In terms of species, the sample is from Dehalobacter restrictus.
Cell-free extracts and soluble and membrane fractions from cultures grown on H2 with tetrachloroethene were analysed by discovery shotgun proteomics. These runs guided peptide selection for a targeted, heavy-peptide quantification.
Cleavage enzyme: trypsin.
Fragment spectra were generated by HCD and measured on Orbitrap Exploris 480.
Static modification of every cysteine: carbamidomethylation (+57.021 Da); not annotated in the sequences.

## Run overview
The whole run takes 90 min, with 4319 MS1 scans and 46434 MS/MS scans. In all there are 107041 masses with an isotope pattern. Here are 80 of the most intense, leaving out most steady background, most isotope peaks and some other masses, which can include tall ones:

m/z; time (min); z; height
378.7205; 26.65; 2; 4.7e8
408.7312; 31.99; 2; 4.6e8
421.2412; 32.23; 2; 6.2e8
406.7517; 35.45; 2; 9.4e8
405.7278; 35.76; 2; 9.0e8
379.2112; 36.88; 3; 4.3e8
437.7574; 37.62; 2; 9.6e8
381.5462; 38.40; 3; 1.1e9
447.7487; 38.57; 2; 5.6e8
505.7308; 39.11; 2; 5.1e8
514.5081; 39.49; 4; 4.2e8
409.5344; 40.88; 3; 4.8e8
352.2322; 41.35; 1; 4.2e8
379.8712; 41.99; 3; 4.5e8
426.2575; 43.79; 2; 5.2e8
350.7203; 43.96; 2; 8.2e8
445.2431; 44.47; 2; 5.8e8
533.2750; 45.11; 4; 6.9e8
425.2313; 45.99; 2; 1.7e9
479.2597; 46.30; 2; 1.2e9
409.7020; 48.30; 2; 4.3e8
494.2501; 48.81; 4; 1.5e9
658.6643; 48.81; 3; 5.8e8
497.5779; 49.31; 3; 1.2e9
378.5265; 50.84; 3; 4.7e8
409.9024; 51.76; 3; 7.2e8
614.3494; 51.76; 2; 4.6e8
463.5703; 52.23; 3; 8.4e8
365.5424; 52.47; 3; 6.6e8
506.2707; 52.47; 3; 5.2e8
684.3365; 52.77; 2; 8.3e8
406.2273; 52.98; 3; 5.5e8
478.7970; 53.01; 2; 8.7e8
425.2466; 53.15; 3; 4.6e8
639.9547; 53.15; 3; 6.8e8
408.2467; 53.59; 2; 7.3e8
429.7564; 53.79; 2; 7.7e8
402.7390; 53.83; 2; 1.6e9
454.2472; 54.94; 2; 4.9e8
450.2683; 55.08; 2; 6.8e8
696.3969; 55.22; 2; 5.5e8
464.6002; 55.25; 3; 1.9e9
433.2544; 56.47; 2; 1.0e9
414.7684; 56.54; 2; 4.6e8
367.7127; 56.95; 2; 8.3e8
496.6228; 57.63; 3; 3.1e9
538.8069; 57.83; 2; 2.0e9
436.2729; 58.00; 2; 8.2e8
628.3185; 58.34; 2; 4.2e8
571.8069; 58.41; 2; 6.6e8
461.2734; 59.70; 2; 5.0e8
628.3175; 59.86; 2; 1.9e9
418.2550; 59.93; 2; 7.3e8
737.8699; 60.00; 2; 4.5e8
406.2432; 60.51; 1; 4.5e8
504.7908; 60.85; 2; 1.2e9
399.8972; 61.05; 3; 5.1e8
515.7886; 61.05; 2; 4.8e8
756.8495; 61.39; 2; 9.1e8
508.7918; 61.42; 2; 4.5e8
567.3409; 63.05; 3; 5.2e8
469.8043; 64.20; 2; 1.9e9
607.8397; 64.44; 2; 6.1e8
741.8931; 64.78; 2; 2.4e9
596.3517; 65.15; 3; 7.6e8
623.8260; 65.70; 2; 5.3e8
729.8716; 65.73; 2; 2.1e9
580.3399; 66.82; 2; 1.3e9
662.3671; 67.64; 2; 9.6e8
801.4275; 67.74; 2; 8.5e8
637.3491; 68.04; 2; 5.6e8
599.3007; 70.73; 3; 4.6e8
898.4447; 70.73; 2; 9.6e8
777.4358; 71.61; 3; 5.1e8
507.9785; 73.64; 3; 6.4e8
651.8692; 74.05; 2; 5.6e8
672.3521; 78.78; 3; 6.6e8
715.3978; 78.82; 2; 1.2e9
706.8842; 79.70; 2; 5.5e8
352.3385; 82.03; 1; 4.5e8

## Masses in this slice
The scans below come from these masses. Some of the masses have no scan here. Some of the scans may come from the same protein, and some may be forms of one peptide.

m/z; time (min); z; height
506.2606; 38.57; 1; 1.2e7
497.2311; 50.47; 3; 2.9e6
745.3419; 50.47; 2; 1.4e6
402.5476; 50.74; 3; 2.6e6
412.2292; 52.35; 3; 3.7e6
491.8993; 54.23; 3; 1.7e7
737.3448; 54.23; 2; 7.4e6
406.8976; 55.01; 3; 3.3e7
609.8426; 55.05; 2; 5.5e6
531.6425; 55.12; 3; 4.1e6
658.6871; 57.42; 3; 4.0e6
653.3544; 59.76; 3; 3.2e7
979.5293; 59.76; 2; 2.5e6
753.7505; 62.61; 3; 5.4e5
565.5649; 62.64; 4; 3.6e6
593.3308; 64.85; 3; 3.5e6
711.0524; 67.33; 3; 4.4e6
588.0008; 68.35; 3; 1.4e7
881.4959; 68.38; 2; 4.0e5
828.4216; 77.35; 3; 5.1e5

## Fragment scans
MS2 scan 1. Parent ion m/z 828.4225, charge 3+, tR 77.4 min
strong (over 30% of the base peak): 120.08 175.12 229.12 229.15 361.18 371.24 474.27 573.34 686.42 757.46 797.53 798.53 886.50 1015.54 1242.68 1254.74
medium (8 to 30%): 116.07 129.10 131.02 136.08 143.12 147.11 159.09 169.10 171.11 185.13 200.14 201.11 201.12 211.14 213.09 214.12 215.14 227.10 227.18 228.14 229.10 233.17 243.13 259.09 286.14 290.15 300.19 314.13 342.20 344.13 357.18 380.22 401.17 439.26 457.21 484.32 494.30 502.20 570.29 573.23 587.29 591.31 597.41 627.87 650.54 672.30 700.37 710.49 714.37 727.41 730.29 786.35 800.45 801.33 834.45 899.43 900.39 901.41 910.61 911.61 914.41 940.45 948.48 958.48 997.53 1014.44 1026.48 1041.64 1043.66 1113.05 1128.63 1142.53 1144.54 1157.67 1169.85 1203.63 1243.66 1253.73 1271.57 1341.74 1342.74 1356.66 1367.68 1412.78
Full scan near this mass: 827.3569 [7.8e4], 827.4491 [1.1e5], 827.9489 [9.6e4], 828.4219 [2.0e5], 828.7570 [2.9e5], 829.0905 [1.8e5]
Peak identities: [(175.12, "y1"), (290.15, "y2"), (361.18, "y3"), (474.27, "y4"), (573.34, "y5"), (686.42, "y6"), (757.46, "y7"), (886.50, "y8"), (1015.54, "y9"), (1128.63, "y10"), (1242.68, "y11"), (1341.74, "y12"), (1412.78, "y13"), (229.12, "b2"), (342.20, "b3"), (439.26, "b4"), (570.29, "b5"), (940.45, "b9"), (1142.53, "b11"), (997.53, "y9-18"), (948.48, "y18-18^2+"), (201.12, "a2"), (314.13, "internal PES"), (357.18, "internal NLE"), (457.21, "internal DIPM"), (502.20, "internal PESGM"), (573.23, "internal PESGMA"), (1342.74, "y12 isotope")]
Assignment: LDIPMPESGMAVNLEEALVIADR (99%)
From: Carbamoyl-phosphate synthase large subunit (carB, A0A857DFD0)

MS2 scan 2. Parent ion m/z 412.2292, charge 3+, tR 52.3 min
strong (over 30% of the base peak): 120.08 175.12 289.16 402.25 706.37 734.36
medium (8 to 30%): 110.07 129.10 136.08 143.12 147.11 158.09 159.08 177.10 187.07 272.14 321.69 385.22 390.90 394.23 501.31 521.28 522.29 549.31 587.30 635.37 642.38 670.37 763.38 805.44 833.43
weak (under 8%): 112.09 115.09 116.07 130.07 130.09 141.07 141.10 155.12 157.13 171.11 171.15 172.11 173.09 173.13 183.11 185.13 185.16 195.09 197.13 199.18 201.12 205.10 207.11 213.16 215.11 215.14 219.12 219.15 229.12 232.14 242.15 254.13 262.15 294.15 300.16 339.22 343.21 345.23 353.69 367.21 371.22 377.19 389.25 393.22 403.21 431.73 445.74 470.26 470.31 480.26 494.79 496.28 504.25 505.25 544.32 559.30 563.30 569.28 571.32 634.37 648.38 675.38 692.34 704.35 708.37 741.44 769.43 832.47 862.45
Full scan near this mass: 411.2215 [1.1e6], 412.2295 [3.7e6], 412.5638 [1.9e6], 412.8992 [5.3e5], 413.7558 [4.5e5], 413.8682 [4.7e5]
Peak identities: [(175.12, "y1"), (232.14, "y2"), (289.16, "y3"), (402.25, "y4"), (501.31, "y5"), (648.38, "y6"), (832.47, "y8"), (494.79, "y9^2+"), (544.32, "y10^2+"), (403.21, "b3"), (587.30, "b5"), (294.15, "b5^2+"), (734.36, "b6"), (833.43, "b7"), (158.09, "y1-17"), (215.11, "y2-17"), (272.14, "y3-17"), (385.22, "y4-17"), (183.11, "b2-64"), (339.22, "b3-64"), (569.28, "b5-18"), (670.37, "b6-64"), (769.43, "b7-64"), (219.12, "a2"), (706.37, "a6"), (805.44, "a7"), (390.90, "parent-64^3+"), (143.12, "internal LG-28"), (171.11, "internal LG"), (185.16, "internal VL-28"), (213.16, "internal VL"), (112.09, "immonium R-17"), (120.08, "immonium F")]
Assignment: M[Oxidation]VRPSFVLGGR (99%)
From: Carbamoyl-phosphate synthase large subunit (carB, A0A857DFD0)

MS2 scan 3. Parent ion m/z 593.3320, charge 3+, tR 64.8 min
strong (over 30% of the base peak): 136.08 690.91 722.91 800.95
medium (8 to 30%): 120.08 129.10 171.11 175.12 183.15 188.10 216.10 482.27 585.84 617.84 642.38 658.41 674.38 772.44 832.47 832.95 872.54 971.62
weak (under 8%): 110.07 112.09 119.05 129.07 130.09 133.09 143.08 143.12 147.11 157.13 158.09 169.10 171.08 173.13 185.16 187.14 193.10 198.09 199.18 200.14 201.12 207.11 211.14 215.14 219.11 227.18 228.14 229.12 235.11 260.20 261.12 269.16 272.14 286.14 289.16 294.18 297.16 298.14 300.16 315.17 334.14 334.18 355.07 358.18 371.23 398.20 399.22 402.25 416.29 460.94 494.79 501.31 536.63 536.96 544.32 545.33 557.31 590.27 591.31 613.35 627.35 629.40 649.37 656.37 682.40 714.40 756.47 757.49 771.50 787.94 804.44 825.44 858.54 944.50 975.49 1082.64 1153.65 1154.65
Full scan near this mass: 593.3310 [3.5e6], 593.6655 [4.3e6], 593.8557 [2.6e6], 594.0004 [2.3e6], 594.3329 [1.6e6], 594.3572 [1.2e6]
Compared with scan 2, this peptide measures about 543.31 Da heavier. Recurring here: that scan's y1, y3, y4, y5, y8 and y9^2+.
Peak identities: [(175.12, "y1"), (289.16, "y3"), (402.25, "y4"), (501.31, "y5"), (832.47, "y8"), (494.79, "y9^2+"), (617.84, "y11^2+"), (674.38, "y12^2+"), (722.91, "y13^2+"), (482.27, "y13^3+"), (804.44, "y14^2+"), (536.63, "y14^3+"), (832.95, "y15^2+"), (171.11, "b2"), (334.18, "b3"), (158.09, "y1-17"), (272.14, "y3-17"), (585.84, "y11-64^2+"), (642.38, "y12-64^2+"), (690.91, "y13-64^2+"), (714.40, "y13-17^2+"), (772.44, "y14-64^2+"), (800.95, "y15-64^2+"), (627.35, "b6-64"), (143.12, "a2"), (228.14, "internal LGG"), (112.09, "immonium R-17"), (120.08, "immonium F"), (136.08, "immonium Y"), (536.96, "y14^3+ isotope")]
Assignment: IGYPLM[Oxidation]VRPSFVLGGR (99%)
From: Carbamoyl-phosphate synthase large subunit (carB, A0A857DFD0)

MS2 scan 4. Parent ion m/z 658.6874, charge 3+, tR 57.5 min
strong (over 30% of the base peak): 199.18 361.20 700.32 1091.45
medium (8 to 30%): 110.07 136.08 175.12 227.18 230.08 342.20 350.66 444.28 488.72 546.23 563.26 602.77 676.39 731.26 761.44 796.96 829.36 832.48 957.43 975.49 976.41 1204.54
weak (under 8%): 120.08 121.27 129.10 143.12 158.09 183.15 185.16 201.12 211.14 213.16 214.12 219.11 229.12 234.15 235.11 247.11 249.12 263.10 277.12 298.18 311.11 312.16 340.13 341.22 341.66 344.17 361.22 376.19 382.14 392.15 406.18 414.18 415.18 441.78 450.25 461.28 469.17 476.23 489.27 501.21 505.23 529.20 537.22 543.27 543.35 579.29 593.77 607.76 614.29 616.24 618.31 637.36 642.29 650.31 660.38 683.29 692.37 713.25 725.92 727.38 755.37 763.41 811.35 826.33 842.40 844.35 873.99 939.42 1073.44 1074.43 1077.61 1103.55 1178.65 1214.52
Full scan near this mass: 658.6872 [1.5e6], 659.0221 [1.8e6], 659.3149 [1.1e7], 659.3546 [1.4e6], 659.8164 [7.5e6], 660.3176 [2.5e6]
Peak identities: [(175.12, "y1"), (441.78, "y7^2+"), (676.39, "y12^2+"), (725.92, "y13^2+"), (761.44, "y14^2+"), (796.96, "y15^2+"), (832.48, "y16^2+"), (311.11, "b2"), (382.14, "b3"), (158.09, "y1-17"), (1077.61, "y9-17"), (1178.65, "y10-17"), (247.11, "b2-64"), (637.36, "parent-64^3+"), (136.08, "immonium Y")]
Assignment: YM[Oxidation]AAAVGVTPDRPILIDR (90%)
From: Carbamoyl-phosphate synthase large subunit (carB, A0A857DFD0)
Probably mixed in: ILDFEHSDWR (2+), giving b2 227.18, b3 342.20, y2 361.20, y3 476.23, b4 489.27, y4 563.26, b5 618.31, y5 700.32, b6 755.37, y6 829.36, b7 842.40, b8 957.43, y8 1091.45, y9 1204.54

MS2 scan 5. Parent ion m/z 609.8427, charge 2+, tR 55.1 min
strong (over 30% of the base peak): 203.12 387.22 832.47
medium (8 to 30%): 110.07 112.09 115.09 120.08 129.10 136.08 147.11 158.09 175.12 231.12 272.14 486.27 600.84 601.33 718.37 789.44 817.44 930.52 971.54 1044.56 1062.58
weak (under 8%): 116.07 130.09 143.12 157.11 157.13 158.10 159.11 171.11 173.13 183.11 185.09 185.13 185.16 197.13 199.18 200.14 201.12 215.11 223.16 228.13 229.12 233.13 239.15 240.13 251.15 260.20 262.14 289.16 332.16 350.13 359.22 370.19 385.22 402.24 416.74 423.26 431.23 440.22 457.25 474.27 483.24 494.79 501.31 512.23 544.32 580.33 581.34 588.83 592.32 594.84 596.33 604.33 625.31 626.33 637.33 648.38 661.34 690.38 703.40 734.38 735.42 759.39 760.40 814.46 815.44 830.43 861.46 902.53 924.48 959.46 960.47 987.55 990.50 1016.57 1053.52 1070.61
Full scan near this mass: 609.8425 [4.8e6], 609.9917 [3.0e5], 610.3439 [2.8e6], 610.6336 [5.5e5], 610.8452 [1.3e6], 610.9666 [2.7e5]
Against scan 2, the neutral mass is about 15.99 Da lighter. Recurring here: scan 2's y1, y3, y4, y5, y6, y8, y9^2+ and y10^2+. Shifted by that mass: that scan's b3 to 387.22, b6 to 718.37, b7 to 817.44.
Peak identities: [(175.12, "y1"), (289.16, "y3"), (402.24, "y4"), (501.31, "y5"), (648.38, "y6"), (735.42, "y7"), (832.47, "y8"), (416.74, "y8^2+"), (494.79, "y9^2+"), (544.32, "y10^2+"), (231.12, "b2"), (387.22, "b3"), (718.37, "b6"), (817.44, "b7"), (930.52, "b8"), (987.55, "b9"), (1044.56, "b10"), (157.11, "y1-18"), (158.09, "y1-17"), (215.11, "y2-17"), (272.14, "y3-17"), (385.22, "y4-17"), (814.46, "y8-18"), (815.44, "y8-17"), (971.54, "y9-17"), (486.27, "y9-17^2+"), (1070.61, "y10-17"), (370.19, "b3-17"), (457.25, "b8-17^2+"), (203.12, "a2"), (359.22, "a3"), (690.38, "a6"), (789.44, "a7"), (902.53, "a8"), (1016.57, "a10"), (600.84, "parent-18^2+"), (601.33, "parent-17^2+"), (143.12, "internal LG-28"), (171.11, "internal LG"), (185.09, "internal PS"), (228.13, "internal LGG"), (332.16, "internal PSF"), (431.23, "internal PSFV"), (112.09, "immonium R-17"), (120.08, "immonium F")]
Assignment: MVRPSFVLGGR (99%)
From: Carbamoyl-phosphate synthase large subunit (carB, A0A857DFD0)

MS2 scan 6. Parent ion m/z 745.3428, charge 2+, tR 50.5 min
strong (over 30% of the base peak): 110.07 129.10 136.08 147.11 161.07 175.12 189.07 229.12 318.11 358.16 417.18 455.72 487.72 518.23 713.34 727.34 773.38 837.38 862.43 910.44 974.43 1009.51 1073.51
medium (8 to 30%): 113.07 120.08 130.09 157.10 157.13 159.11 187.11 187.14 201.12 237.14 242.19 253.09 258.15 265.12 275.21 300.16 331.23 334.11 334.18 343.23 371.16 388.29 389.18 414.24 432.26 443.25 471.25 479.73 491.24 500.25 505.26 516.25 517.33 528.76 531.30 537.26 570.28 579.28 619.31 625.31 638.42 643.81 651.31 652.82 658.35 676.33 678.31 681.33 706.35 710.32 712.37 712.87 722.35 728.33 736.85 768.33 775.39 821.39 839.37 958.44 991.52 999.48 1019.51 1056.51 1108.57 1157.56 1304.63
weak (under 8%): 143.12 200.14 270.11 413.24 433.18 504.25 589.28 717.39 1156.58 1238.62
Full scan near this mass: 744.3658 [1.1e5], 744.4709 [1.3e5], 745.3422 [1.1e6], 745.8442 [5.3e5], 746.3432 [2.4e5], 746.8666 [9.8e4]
Peak identities: [(175.12, "y1"), (651.31, "y5"), (722.35, "y6"), (837.38, "y7"), (974.43, "y8"), (487.72, "y8^2+"), (1073.51, "y9"), (537.26, "y9^2+"), (189.07, "b2"), (318.11, "b3"), (417.18, "b4"), (516.25, "b5"), (768.33, "b7"), (839.37, "b8"), (658.35, "y6-64"), (773.38, "y7-64"), (910.44, "y8-64"), (455.72, "y8-64^2+"), (1009.51, "y9-64"), (505.26, "y9-64^2+"), (1108.57, "y10-64"), (161.07, "a2"), (389.18, "a4"), (713.34, "parent-64^2+"), (110.07, "immonium H")]
Assignment: GMEVVHDAEM[Oxidation]LSR (99%)
From: Carbamoyl-phosphate synthase large subunit (carB, A0A857DFD0)

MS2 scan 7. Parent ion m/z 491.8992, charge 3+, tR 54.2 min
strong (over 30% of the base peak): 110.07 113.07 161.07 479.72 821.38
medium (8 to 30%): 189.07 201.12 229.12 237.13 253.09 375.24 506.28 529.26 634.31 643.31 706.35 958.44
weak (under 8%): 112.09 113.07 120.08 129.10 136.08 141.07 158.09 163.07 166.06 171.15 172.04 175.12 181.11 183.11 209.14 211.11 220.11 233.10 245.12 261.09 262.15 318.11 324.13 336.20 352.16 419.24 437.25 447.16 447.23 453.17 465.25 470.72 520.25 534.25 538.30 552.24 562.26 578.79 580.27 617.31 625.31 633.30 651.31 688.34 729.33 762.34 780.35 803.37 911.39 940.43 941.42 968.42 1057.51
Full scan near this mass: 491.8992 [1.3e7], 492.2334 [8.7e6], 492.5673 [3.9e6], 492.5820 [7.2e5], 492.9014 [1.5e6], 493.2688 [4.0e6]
Against scan 6, this peptide measures about 16.00 Da lighter. The peaks in common include scan 6's b2, b3 and y1. Moved by the same mass, divided by the ion's charge: that scan's y6 to 706.35, y7 to 821.38, y8 to 958.44, y8^2+ to 479.72, y9 to 1057.51.
Peak identities: [(175.12, "y1"), (262.15, "y2"), (375.24, "y3"), (506.28, "y4"), (706.35, "y6"), (821.38, "y7"), (958.44, "y8"), (479.72, "y8^2+"), (1057.51, "y9"), (529.26, "y9^2+"), (578.79, "y10^2+"), (643.31, "y11^2+"), (189.07, "b2"), (318.11, "b3"), (968.42, "b9"), (158.09, "y1-17"), (245.12, "y2-17"), (617.31, "y5-18"), (688.34, "y6-18"), (803.37, "y7-18"), (940.43, "y8-18"), (941.42, "y8-17"), (470.72, "y8-18^2+"), (520.25, "y9-18^2+"), (634.31, "y11-18^2+"), (161.07, "a2"), (183.11, "internal LS-18"), (201.12, "internal LS"), (209.14, "internal VH-28"), (211.11, "internal EV-18"), (229.12, "internal EV"), (233.10, "internal ME-28"), (237.13, "internal VH"), (253.09, "internal HD"), (261.09, "internal ME"), (324.13, "internal HDA"), (336.20, "internal VVH"), (352.16, "internal VHD"), (447.16, "internal DAEM"), (453.17, "internal HDAE"), (465.25, "internal EVVH"), (110.07, "immonium H"), (112.09, "immonium R-17")]
Assignment: GMEVVHDAEMLSR (99%)
From: Carbamoyl-phosphate synthase large subunit (carB, A0A857DFD0)

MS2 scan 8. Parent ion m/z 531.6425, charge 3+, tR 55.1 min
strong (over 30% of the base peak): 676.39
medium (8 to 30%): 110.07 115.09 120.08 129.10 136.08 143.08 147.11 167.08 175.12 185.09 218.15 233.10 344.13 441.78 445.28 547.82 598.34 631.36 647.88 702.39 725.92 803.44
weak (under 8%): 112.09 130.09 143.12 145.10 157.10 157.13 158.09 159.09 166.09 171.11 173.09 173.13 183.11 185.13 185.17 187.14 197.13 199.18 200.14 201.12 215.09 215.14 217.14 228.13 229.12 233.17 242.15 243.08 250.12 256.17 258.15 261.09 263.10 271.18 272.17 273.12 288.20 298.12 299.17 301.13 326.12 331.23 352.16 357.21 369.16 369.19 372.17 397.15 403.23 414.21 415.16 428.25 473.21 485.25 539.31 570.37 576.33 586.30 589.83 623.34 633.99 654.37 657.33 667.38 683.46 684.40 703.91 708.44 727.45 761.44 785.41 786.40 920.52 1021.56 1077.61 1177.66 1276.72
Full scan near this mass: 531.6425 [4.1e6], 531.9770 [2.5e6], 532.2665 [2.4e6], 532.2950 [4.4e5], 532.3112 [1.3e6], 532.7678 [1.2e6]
Against scan 4, the neutral mass is about 381.13 Da lighter. Shared peaks include scan 4's y1, y7^2+, y12^2+, y13^2+ and y14^2+.
Peak identities: [(175.12, "y1"), (403.23, "y3"), (441.78, "y7^2+"), (547.82, "y9^2+"), (598.34, "y10^2+"), (647.88, "y11^2+"), (676.39, "y12^2+"), (725.92, "y13^2+"), (761.44, "y14^2+"), (143.08, "b2"), (242.15, "b3"), (299.17, "b4"), (1077.61, "b11"), (539.31, "b11^2+"), (158.09, "y1-17"), (273.12, "y2-17"), (708.44, "y6-18"), (589.83, "y10-17^2+"), (115.09, "a2"), (271.18, "a4"), (129.10, "internal VG-28"), (143.12, "internal AV-28"), (157.10, "internal VG"), (171.11, "internal AV"), (173.13, "internal VT-28"), (183.11, "internal VT-18"), (201.12, "internal VT"), (228.13, "internal AVG"), (229.12, "internal ID"), (256.17, "internal VGV"), (258.15, "internal GVT"), (357.21, "internal VGVT"), (369.19, "internal PDR"), (112.09, "immonium R-17")]
Assignment: AAVGVTPDRPILIDR (99%)
From: Carbamoyl-phosphate synthase large subunit (carB, A0A857DFD0)

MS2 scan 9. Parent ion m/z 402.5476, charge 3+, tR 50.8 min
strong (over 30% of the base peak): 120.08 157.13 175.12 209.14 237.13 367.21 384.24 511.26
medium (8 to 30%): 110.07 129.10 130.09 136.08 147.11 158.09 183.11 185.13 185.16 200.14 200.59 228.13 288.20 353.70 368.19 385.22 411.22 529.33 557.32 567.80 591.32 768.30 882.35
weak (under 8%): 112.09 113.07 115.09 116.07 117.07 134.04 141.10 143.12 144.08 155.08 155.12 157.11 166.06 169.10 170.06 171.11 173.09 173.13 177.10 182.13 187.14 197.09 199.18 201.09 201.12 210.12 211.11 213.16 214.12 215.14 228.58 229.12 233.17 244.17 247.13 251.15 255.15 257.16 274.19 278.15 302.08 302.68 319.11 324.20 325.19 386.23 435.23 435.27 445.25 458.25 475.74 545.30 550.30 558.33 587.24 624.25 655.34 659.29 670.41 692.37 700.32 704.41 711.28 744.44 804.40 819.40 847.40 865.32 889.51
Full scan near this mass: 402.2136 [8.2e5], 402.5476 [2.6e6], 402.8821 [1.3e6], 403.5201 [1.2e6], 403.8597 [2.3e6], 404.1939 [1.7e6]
Peak identities: [(175.12, "y1"), (435.27, "y3"), (550.30, "y4"), (353.70, "y5^2+"), (411.22, "y6^2+"), (475.74, "y7^2+"), (511.26, "y8^2+"), (567.80, "y9^2+"), (185.13, "b2"), (157.11, "y1-18"), (158.09, "y1-17"), (804.40, "y6-17"), (157.13, "a2"), (385.22, "internal RDL"), (112.09, "immonium R-17"), (120.08, "immonium F")]
Assignment: ALAEDRDLFR (98%)
From: Carbamoyl-phosphate synthase large subunit (carB, A0A857DFD0)

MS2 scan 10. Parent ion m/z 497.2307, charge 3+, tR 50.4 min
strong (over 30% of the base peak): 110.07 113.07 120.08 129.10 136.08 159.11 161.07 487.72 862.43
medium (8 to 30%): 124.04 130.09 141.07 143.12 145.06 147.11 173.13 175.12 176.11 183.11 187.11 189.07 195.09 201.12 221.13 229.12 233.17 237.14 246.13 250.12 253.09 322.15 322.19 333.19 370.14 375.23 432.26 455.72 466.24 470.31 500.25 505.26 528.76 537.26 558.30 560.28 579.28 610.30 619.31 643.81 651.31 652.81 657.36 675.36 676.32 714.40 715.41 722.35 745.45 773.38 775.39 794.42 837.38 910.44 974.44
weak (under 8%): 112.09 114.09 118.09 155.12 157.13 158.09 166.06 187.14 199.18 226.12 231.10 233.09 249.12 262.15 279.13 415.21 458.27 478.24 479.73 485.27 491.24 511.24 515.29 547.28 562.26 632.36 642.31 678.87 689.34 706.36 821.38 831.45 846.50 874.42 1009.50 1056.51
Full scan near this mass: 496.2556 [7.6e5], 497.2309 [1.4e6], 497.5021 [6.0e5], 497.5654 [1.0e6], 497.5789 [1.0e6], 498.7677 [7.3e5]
The same neutral mass as scan 6, at another charge and at about the same time. The peaks in common include that scan's b2, y1, y5, y6, y7, y8, y8^2+ and y9^2+.
Peak identities: [(175.12, "y1"), (262.15, "y2"), (375.23, "y3"), (651.31, "y5"), (722.35, "y6"), (837.38, "y7"), (974.44, "y8"), (487.72, "y8^2+"), (537.26, "y9^2+"), (189.07, "b2"), (158.09, "y1-17"), (458.27, "y4-64"), (773.38, "y7-64"), (910.44, "y8-64"), (455.72, "y8-64^2+"), (1009.50, "y9-64"), (505.26, "y9-64^2+"), (642.31, "y11-18^2+"), (161.07, "a2"), (110.07, "immonium H"), (112.09, "immonium R-17")]
Assignment: GMEVVHDAEM[Oxidation]LSR (99%)
From: Carbamoyl-phosphate synthase large subunit (carB, A0A857DFD0)

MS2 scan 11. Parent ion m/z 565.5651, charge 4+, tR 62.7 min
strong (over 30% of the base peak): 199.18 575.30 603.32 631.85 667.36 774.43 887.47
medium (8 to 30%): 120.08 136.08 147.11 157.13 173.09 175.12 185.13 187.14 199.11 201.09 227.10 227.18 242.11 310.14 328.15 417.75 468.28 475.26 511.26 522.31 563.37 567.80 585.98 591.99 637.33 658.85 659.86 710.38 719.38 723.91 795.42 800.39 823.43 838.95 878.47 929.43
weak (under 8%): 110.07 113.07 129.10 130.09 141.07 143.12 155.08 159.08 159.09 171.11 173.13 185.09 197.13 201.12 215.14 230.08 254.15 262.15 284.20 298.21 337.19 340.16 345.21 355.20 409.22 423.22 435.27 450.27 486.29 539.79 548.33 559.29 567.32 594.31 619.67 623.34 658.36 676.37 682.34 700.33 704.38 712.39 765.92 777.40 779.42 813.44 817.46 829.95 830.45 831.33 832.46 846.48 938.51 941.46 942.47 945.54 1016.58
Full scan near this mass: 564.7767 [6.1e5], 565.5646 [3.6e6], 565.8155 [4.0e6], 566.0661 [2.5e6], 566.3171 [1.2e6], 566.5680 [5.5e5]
Peak identities: [(147.11, "y1"), (563.37, "y4"), (417.75, "y6^2+"), (475.26, "y7^2+"), (539.79, "y8^2+"), (575.30, "y9^2+"), (631.85, "y10^2+"), (667.36, "y11^2+"), (723.91, "y12^2+"), (774.43, "y13^2+"), (838.95, "y14^2+"), (887.47, "y15^2+"), (591.99, "y15^3+"), (227.18, "b2"), (284.20, "b3"), (486.29, "b5"), (712.39, "b7"), (813.44, "b8"), (129.10, "y1-18"), (130.09, "y1-17"), (817.46, "y6-17"), (623.34, "y10-17^2+"), (658.36, "y11-18^2+"), (658.85, "y11-17^2+"), (765.92, "y13-17^2+"), (829.95, "y14-18^2+"), (830.45, "y14-17^2+"), (878.47, "y15-18^2+"), (468.28, "b5-18"), (795.42, "b8-18"), (199.18, "a2"), (141.07, "internal GT-18"), (143.12, "internal LG-28"), (159.08, "internal GT"), (171.11, "internal LG"), (173.09, "internal AE-28"), (187.14, "internal TI-28"), (197.13, "internal TI-18"), (199.11, "internal TP"), (201.09, "internal AE"), (215.14, "internal TI"), (227.10, "internal PE"), (310.14, "internal TPE-18"), (328.15, "internal TPE"), (120.08, "immonium F")]
Assignment: ILGTTPETIALAEDRDLFRK (99%)
From: Carbamoyl-phosphate synthase large subunit (carB, A0A857DFD0)
Probably mixed in: IALLNLM[Oxidation]PTK (2+), giving b2 185.13, b3 298.21, y3 345.21, y6 719.38, y7 832.46, y8 945.54, y9 1016.58

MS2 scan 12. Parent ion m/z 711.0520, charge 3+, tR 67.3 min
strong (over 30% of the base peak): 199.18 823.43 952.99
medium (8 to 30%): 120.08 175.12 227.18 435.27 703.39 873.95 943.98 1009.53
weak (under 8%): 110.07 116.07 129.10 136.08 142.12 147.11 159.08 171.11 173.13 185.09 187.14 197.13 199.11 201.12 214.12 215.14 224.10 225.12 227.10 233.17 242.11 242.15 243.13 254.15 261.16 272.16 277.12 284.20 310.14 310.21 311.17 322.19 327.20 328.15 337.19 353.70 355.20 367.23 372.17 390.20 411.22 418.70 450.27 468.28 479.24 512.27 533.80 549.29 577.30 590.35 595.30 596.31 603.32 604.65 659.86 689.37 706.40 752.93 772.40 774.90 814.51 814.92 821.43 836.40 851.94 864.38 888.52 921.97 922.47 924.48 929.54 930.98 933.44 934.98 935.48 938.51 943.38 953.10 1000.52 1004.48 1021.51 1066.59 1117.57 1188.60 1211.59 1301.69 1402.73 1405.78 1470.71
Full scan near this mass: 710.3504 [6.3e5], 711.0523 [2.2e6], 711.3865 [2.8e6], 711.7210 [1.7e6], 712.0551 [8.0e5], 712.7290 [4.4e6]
Against scan 11, the neutral mass is about 128.10 Da lighter. Recurring here: that scan's b2 and b3. Moved by the same mass, divided by the ion's charge: that scan's y4 to 435.27 (y3 here), y6^2+ to 353.70 (y5^2+ here), y7^2+ to 411.22 (y6^2+ here), y11^2+ to 603.32 (y10^2+ here), y12^2+ to 659.86 (y11^2+ here).
Peak identities: [(175.12, "y1"), (322.19, "y2"), (435.27, "y3"), (706.40, "y5"), (353.70, "y5^2+"), (821.43, "y6"), (411.22, "y6^2+"), (1021.51, "y8"), (603.32, "y10^2+"), (659.86, "y11^2+"), (774.90, "y13^2+"), (823.43, "y14^2+"), (873.95, "y15^2+"), (924.48, "y16^2+"), (952.99, "y17^2+"), (1009.53, "y18^2+"), (227.18, "b2"), (284.20, "b3"), (689.37, "y5-17"), (933.44, "y7-17"), (1004.48, "y8-17"), (1117.57, "y9-17"), (1188.60, "y10-17"), (1301.69, "y11-17"), (1402.73, "y12-17"), (814.92, "y14-17^2+"), (943.98, "y17-18^2+"), (1000.52, "y18-18^2+"), (367.23, "b4-18"), (468.28, "b5-18"), (199.18, "a2"), (159.08, "internal GT"), (171.11, "internal LG"), (187.14, "internal TI-28"), (197.13, "internal TI-18"), (199.11, "internal TP"), (215.14, "internal TI"), (227.10, "internal PE"), (233.17, "internal LF-28"), (254.15, "internal LGT-18"), (261.16, "internal LF"), (272.16, "internal LGT"), (310.14, "internal TPE-18"), (328.15, "internal TPE"), (512.27, "internal PETIA"), (120.08, "immonium F")]
Assignment: ILGTTPETIALAEDRDLFR (99%)
From: Carbamoyl-phosphate synthase large subunit (carB, A0A857DFD0)

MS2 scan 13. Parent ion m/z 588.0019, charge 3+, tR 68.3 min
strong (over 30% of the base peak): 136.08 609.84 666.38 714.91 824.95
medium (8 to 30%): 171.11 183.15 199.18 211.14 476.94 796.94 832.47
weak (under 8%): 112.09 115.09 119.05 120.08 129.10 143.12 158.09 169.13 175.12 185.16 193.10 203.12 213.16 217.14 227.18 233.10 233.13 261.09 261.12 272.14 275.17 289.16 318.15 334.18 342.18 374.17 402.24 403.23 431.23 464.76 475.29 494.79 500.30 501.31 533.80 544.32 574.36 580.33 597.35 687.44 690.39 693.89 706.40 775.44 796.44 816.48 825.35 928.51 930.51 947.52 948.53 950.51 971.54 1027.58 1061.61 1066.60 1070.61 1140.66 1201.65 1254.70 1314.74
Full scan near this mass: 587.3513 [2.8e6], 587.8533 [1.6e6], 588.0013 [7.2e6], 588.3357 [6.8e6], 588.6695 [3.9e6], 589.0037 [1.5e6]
Against scan 3, the neutral mass is about 15.99 Da lighter. Shared peaks include that scan's b2, b3, y1, y3, y4, y5, y8 and y9^2+. Shifted by that mass, divided by the ion's charge: scan 3's y11^2+ to 609.84, y12^2+ to 666.38, y13^2+ to 714.91, y13^3+ to 476.94, y14^2+ to 796.44.
Peak identities: [(175.12, "y1"), (289.16, "y3"), (402.24, "y4"), (501.31, "y5"), (832.47, "y8"), (494.79, "y9^2+"), (609.84, "y11^2+"), (666.38, "y12^2+"), (714.91, "y13^2+"), (476.94, "y13^3+"), (796.44, "y14^2+"), (824.95, "y15^2+"), (171.11, "b2"), (334.18, "b3"), (431.23, "b4"), (1027.58, "b9"), (158.09, "y1-17"), (272.14, "y3-17"), (971.54, "y9-17"), (1070.61, "y10-17"), (1201.65, "y11-17"), (1314.74, "y12-17"), (706.40, "y13-17^2+"), (143.12, "a2"), (403.23, "a4"), (183.15, "internal PL-28"), (185.16, "internal VL-28"), (211.14, "internal PL"), (213.16, "internal VL"), (233.13, "internal YP-28"), (261.12, "internal YP"), (318.15, "internal GYP"), (342.18, "internal PLM"), (597.35, "internal PLMVR"), (112.09, "immonium R-17"), (120.08, "immonium F"), (136.08, "immonium Y"), (796.94, "y14^2+ isotope")]
Assignment: IGYPLMVRPSFVLGGR (99%)
From: Carbamoyl-phosphate synthase large subunit (carB, A0A857DFD0)

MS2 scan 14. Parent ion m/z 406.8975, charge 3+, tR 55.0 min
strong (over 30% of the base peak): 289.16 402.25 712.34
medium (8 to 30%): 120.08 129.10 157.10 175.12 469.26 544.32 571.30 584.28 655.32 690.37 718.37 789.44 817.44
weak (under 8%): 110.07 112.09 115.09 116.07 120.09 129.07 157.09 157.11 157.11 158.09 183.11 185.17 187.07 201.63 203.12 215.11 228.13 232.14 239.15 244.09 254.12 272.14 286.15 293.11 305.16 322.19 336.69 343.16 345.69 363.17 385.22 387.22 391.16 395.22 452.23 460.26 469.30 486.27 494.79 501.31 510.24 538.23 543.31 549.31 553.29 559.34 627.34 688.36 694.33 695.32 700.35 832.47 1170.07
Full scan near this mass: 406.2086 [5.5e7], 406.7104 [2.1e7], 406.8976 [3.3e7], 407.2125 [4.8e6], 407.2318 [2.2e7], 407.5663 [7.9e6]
Same neutral mass as scan 5, in a different charge state and at about the same time. Recurring here: scan 5's b7, y1, y3, y4, y5, y8, y9^2+ and y10^2+.
Peak identities: [(175.12, "y1"), (232.14, "y2"), (289.16, "y3"), (402.25, "y4"), (201.63, "y4^2+"), (501.31, "y5"), (832.47, "y8"), (494.79, "y9^2+"), (544.32, "y10^2+"), (387.22, "b3"), (571.30, "b5"), (286.15, "b5^2+"), (718.37, "b6"), (817.44, "b7"), (157.11, "y1-18"), (158.09, "y1-17"), (215.11, "y2-17"), (272.14, "y3-17"), (385.22, "y4-17"), (486.27, "y9-17^2+"), (553.29, "b5-18"), (700.35, "b6-18"), (203.12, "a2"), (543.31, "a5"), (690.37, "a6"), (789.44, "a7"), (228.13, "internal LGG"), (112.09, "immonium R-17"), (120.08, "immonium F")]
Assignment: MVRPSFVLGGR (99%)
From: Carbamoyl-phosphate synthase large subunit (carB, A0A857DFD0)

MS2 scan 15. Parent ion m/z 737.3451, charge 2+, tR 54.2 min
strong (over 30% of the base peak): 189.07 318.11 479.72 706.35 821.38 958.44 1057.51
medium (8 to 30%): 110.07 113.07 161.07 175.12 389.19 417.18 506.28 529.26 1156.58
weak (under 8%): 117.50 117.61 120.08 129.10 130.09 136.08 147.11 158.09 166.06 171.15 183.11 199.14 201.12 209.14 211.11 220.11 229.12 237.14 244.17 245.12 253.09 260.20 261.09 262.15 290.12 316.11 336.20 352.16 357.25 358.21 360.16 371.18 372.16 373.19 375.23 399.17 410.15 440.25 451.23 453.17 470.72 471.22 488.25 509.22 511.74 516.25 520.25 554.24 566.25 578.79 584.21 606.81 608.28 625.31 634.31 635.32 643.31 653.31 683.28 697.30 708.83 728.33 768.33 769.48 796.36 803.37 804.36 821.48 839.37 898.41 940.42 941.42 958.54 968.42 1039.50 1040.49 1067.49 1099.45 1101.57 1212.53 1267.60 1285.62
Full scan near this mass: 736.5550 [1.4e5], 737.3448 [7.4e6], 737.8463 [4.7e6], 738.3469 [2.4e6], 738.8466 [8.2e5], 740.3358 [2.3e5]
The same neutral mass as scan 7, in a different charge state and at about the same time. Shared peaks include scan 7's y6, y7, y8, y8^2+, y9, y9^2+, y10^2+ and y11^2+.
Peak identities: [(175.12, "y1"), (262.15, "y2"), (375.23, "y3"), (506.28, "y4"), (635.32, "y5"), (706.35, "y6"), (821.38, "y7"), (958.44, "y8"), (479.72, "y8^2+"), (1057.51, "y9"), (529.26, "y9^2+"), (1156.58, "y10"), (578.79, "y10^2+"), (1285.62, "y11"), (643.31, "y11^2+"), (708.83, "y12^2+"), (189.07, "b2"), (318.11, "b3"), (417.18, "b4"), (516.25, "b5"), (653.31, "b6"), (768.33, "b7"), (839.37, "b8"), (968.42, "b9"), (1099.45, "b10"), (1212.53, "b11"), (158.09, "y1-17"), (245.12, "y2-17"), (358.21, "y3-17"), (803.37, "y7-18"), (804.36, "y7-17"), (940.42, "y8-18"), (941.42, "y8-17"), (470.72, "y8-18^2+"), (1039.50, "y9-18"), (1040.49, "y9-17"), (520.25, "y9-18^2+"), (1267.60, "y11-18"), (634.31, "y11-18^2+"), (399.17, "b4-18"), (161.07, "a2"), (290.12, "a3"), (389.19, "a4"), (488.25, "a5"), (625.31, "a6"), (728.33, "parent-18^2+"), (171.15, "internal VV-28"), (183.11, "internal LS-18"), (199.14, "internal VV"), (201.12, "internal LS"), (209.14, "internal VH-28"), (211.11, "internal EV-18"), (229.12, "internal EV"), (237.14, "internal VH"), (253.09, "internal HD"), (261.09, "internal ME"), (316.11, "internal DAE"), (336.20, "internal VVH"), (352.16, "internal VHD"), (360.16, "internal MEV"), (451.23, "internal VVHD"), (453.17, "internal HDAE"), (110.07, "immonium H")]
Assignment: GMEVVHDAEMLSR (99%)
From: Carbamoyl-phosphate synthase large subunit (carB, A0A857DFD0)

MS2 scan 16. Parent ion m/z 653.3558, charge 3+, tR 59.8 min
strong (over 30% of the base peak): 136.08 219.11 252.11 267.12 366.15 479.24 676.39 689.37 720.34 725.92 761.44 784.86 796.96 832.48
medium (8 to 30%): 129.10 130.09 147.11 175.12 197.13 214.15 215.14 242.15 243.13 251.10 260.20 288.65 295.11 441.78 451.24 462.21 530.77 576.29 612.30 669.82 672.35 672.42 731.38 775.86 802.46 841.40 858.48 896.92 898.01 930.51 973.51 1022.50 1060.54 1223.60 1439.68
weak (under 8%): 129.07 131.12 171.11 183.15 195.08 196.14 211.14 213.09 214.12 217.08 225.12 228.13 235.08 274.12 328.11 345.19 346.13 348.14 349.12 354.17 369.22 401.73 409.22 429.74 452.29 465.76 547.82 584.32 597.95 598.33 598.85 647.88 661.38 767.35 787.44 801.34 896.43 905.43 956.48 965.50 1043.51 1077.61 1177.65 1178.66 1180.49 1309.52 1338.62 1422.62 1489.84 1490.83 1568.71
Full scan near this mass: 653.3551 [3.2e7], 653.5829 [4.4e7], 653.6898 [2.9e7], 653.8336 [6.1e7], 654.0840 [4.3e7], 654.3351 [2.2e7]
Relative to scan 4, this peptide measures about 15.99 Da lighter. The peaks in common include scan 4's y1, y7^2+, y12^2+, y13^2+, y14^2+, y15^2+ and y16^2+. Shifted by that mass: that scan's b2 to 295.11, b3 to 366.15.
Peak identities: [(175.12, "y1"), (441.78, "y7^2+"), (547.82, "y9^2+"), (647.88, "y11^2+"), (676.39, "y12^2+"), (725.92, "y13^2+"), (761.44, "y14^2+"), (796.96, "y15^2+"), (832.48, "y16^2+"), (295.11, "b2"), (366.15, "b3"), (1077.61, "y9-17"), (1178.66, "y10-17"), (348.14, "b3-18"), (267.12, "a2"), (214.12, "internal AAA"), (228.13, "internal AVG"), (242.15, "internal AAV"), (274.12, "internal MAA"), (136.08, "immonium Y")]
Assignment: YMAAAVGVTPDRPILIDR (99%)
From: Carbamoyl-phosphate synthase large subunit (carB, A0A857DFD0)
Probably mixed in: NHNIPLLQIETDYSDADRQQIK (4+), giving y1 147.11, b2 252.11, y2 260.20, b4 479.24, b5 576.29, y5 672.42, b6 689.37, y6 787.44, b7 802.46, y7 858.48, b8 930.51, y8 973.51, y9 1060.54, y10 1223.60, y11 1338.62, y12 1439.68, y13 1568.71

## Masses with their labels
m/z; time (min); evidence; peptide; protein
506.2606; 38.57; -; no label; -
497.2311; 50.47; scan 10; GMEVVHDAEM[Oxidation]LSR; carB
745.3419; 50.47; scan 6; GMEVVHDAEM[Oxidation]LSR; carB
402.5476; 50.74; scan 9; ALAEDRDLFR; carB
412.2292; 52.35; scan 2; M[Oxidation]VRPSFVLGGR; carB
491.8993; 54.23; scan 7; GMEVVHDAEMLSR; carB
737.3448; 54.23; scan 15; GMEVVHDAEMLSR; carB
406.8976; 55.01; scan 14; MVRPSFVLGGR; carB
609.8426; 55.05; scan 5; MVRPSFVLGGR; carB
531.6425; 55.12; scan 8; AAVGVTPDRPILIDR; carB
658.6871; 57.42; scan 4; YM[Oxidation]AAAVGVTPDRPILIDR; carB
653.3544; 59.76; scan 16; YMAAAVGVTPDRPILIDR; carB
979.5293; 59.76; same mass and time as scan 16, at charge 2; YMAAAVGVTPDRPILIDR; carB
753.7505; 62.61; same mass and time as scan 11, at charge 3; ILGTTPETIALAEDRDLFRK; carB
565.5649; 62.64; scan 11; ILGTTPETIALAEDRDLFRK; carB
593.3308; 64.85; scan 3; IGYPLM[Oxidation]VRPSFVLGGR; carB
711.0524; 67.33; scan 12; ILGTTPETIALAEDRDLFR; carB
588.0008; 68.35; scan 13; IGYPLMVRPSFVLGGR; carB
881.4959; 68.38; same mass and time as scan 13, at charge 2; IGYPLMVRPSFVLGGR; carB
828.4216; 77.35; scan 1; LDIPMPESGMAVNLEEALVIADR; carB

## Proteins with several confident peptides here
- Scans 1, 2, 3, 4, 5, 6, 7, 8, 9, 10, 11, 12, 13, 14, 15 and 16: 9 peptides of Carbamoyl-phosphate synthase large subunit (carB, A0A857DFD0). These scans cover residues 653-672 and 677-746 of its 1074 residues.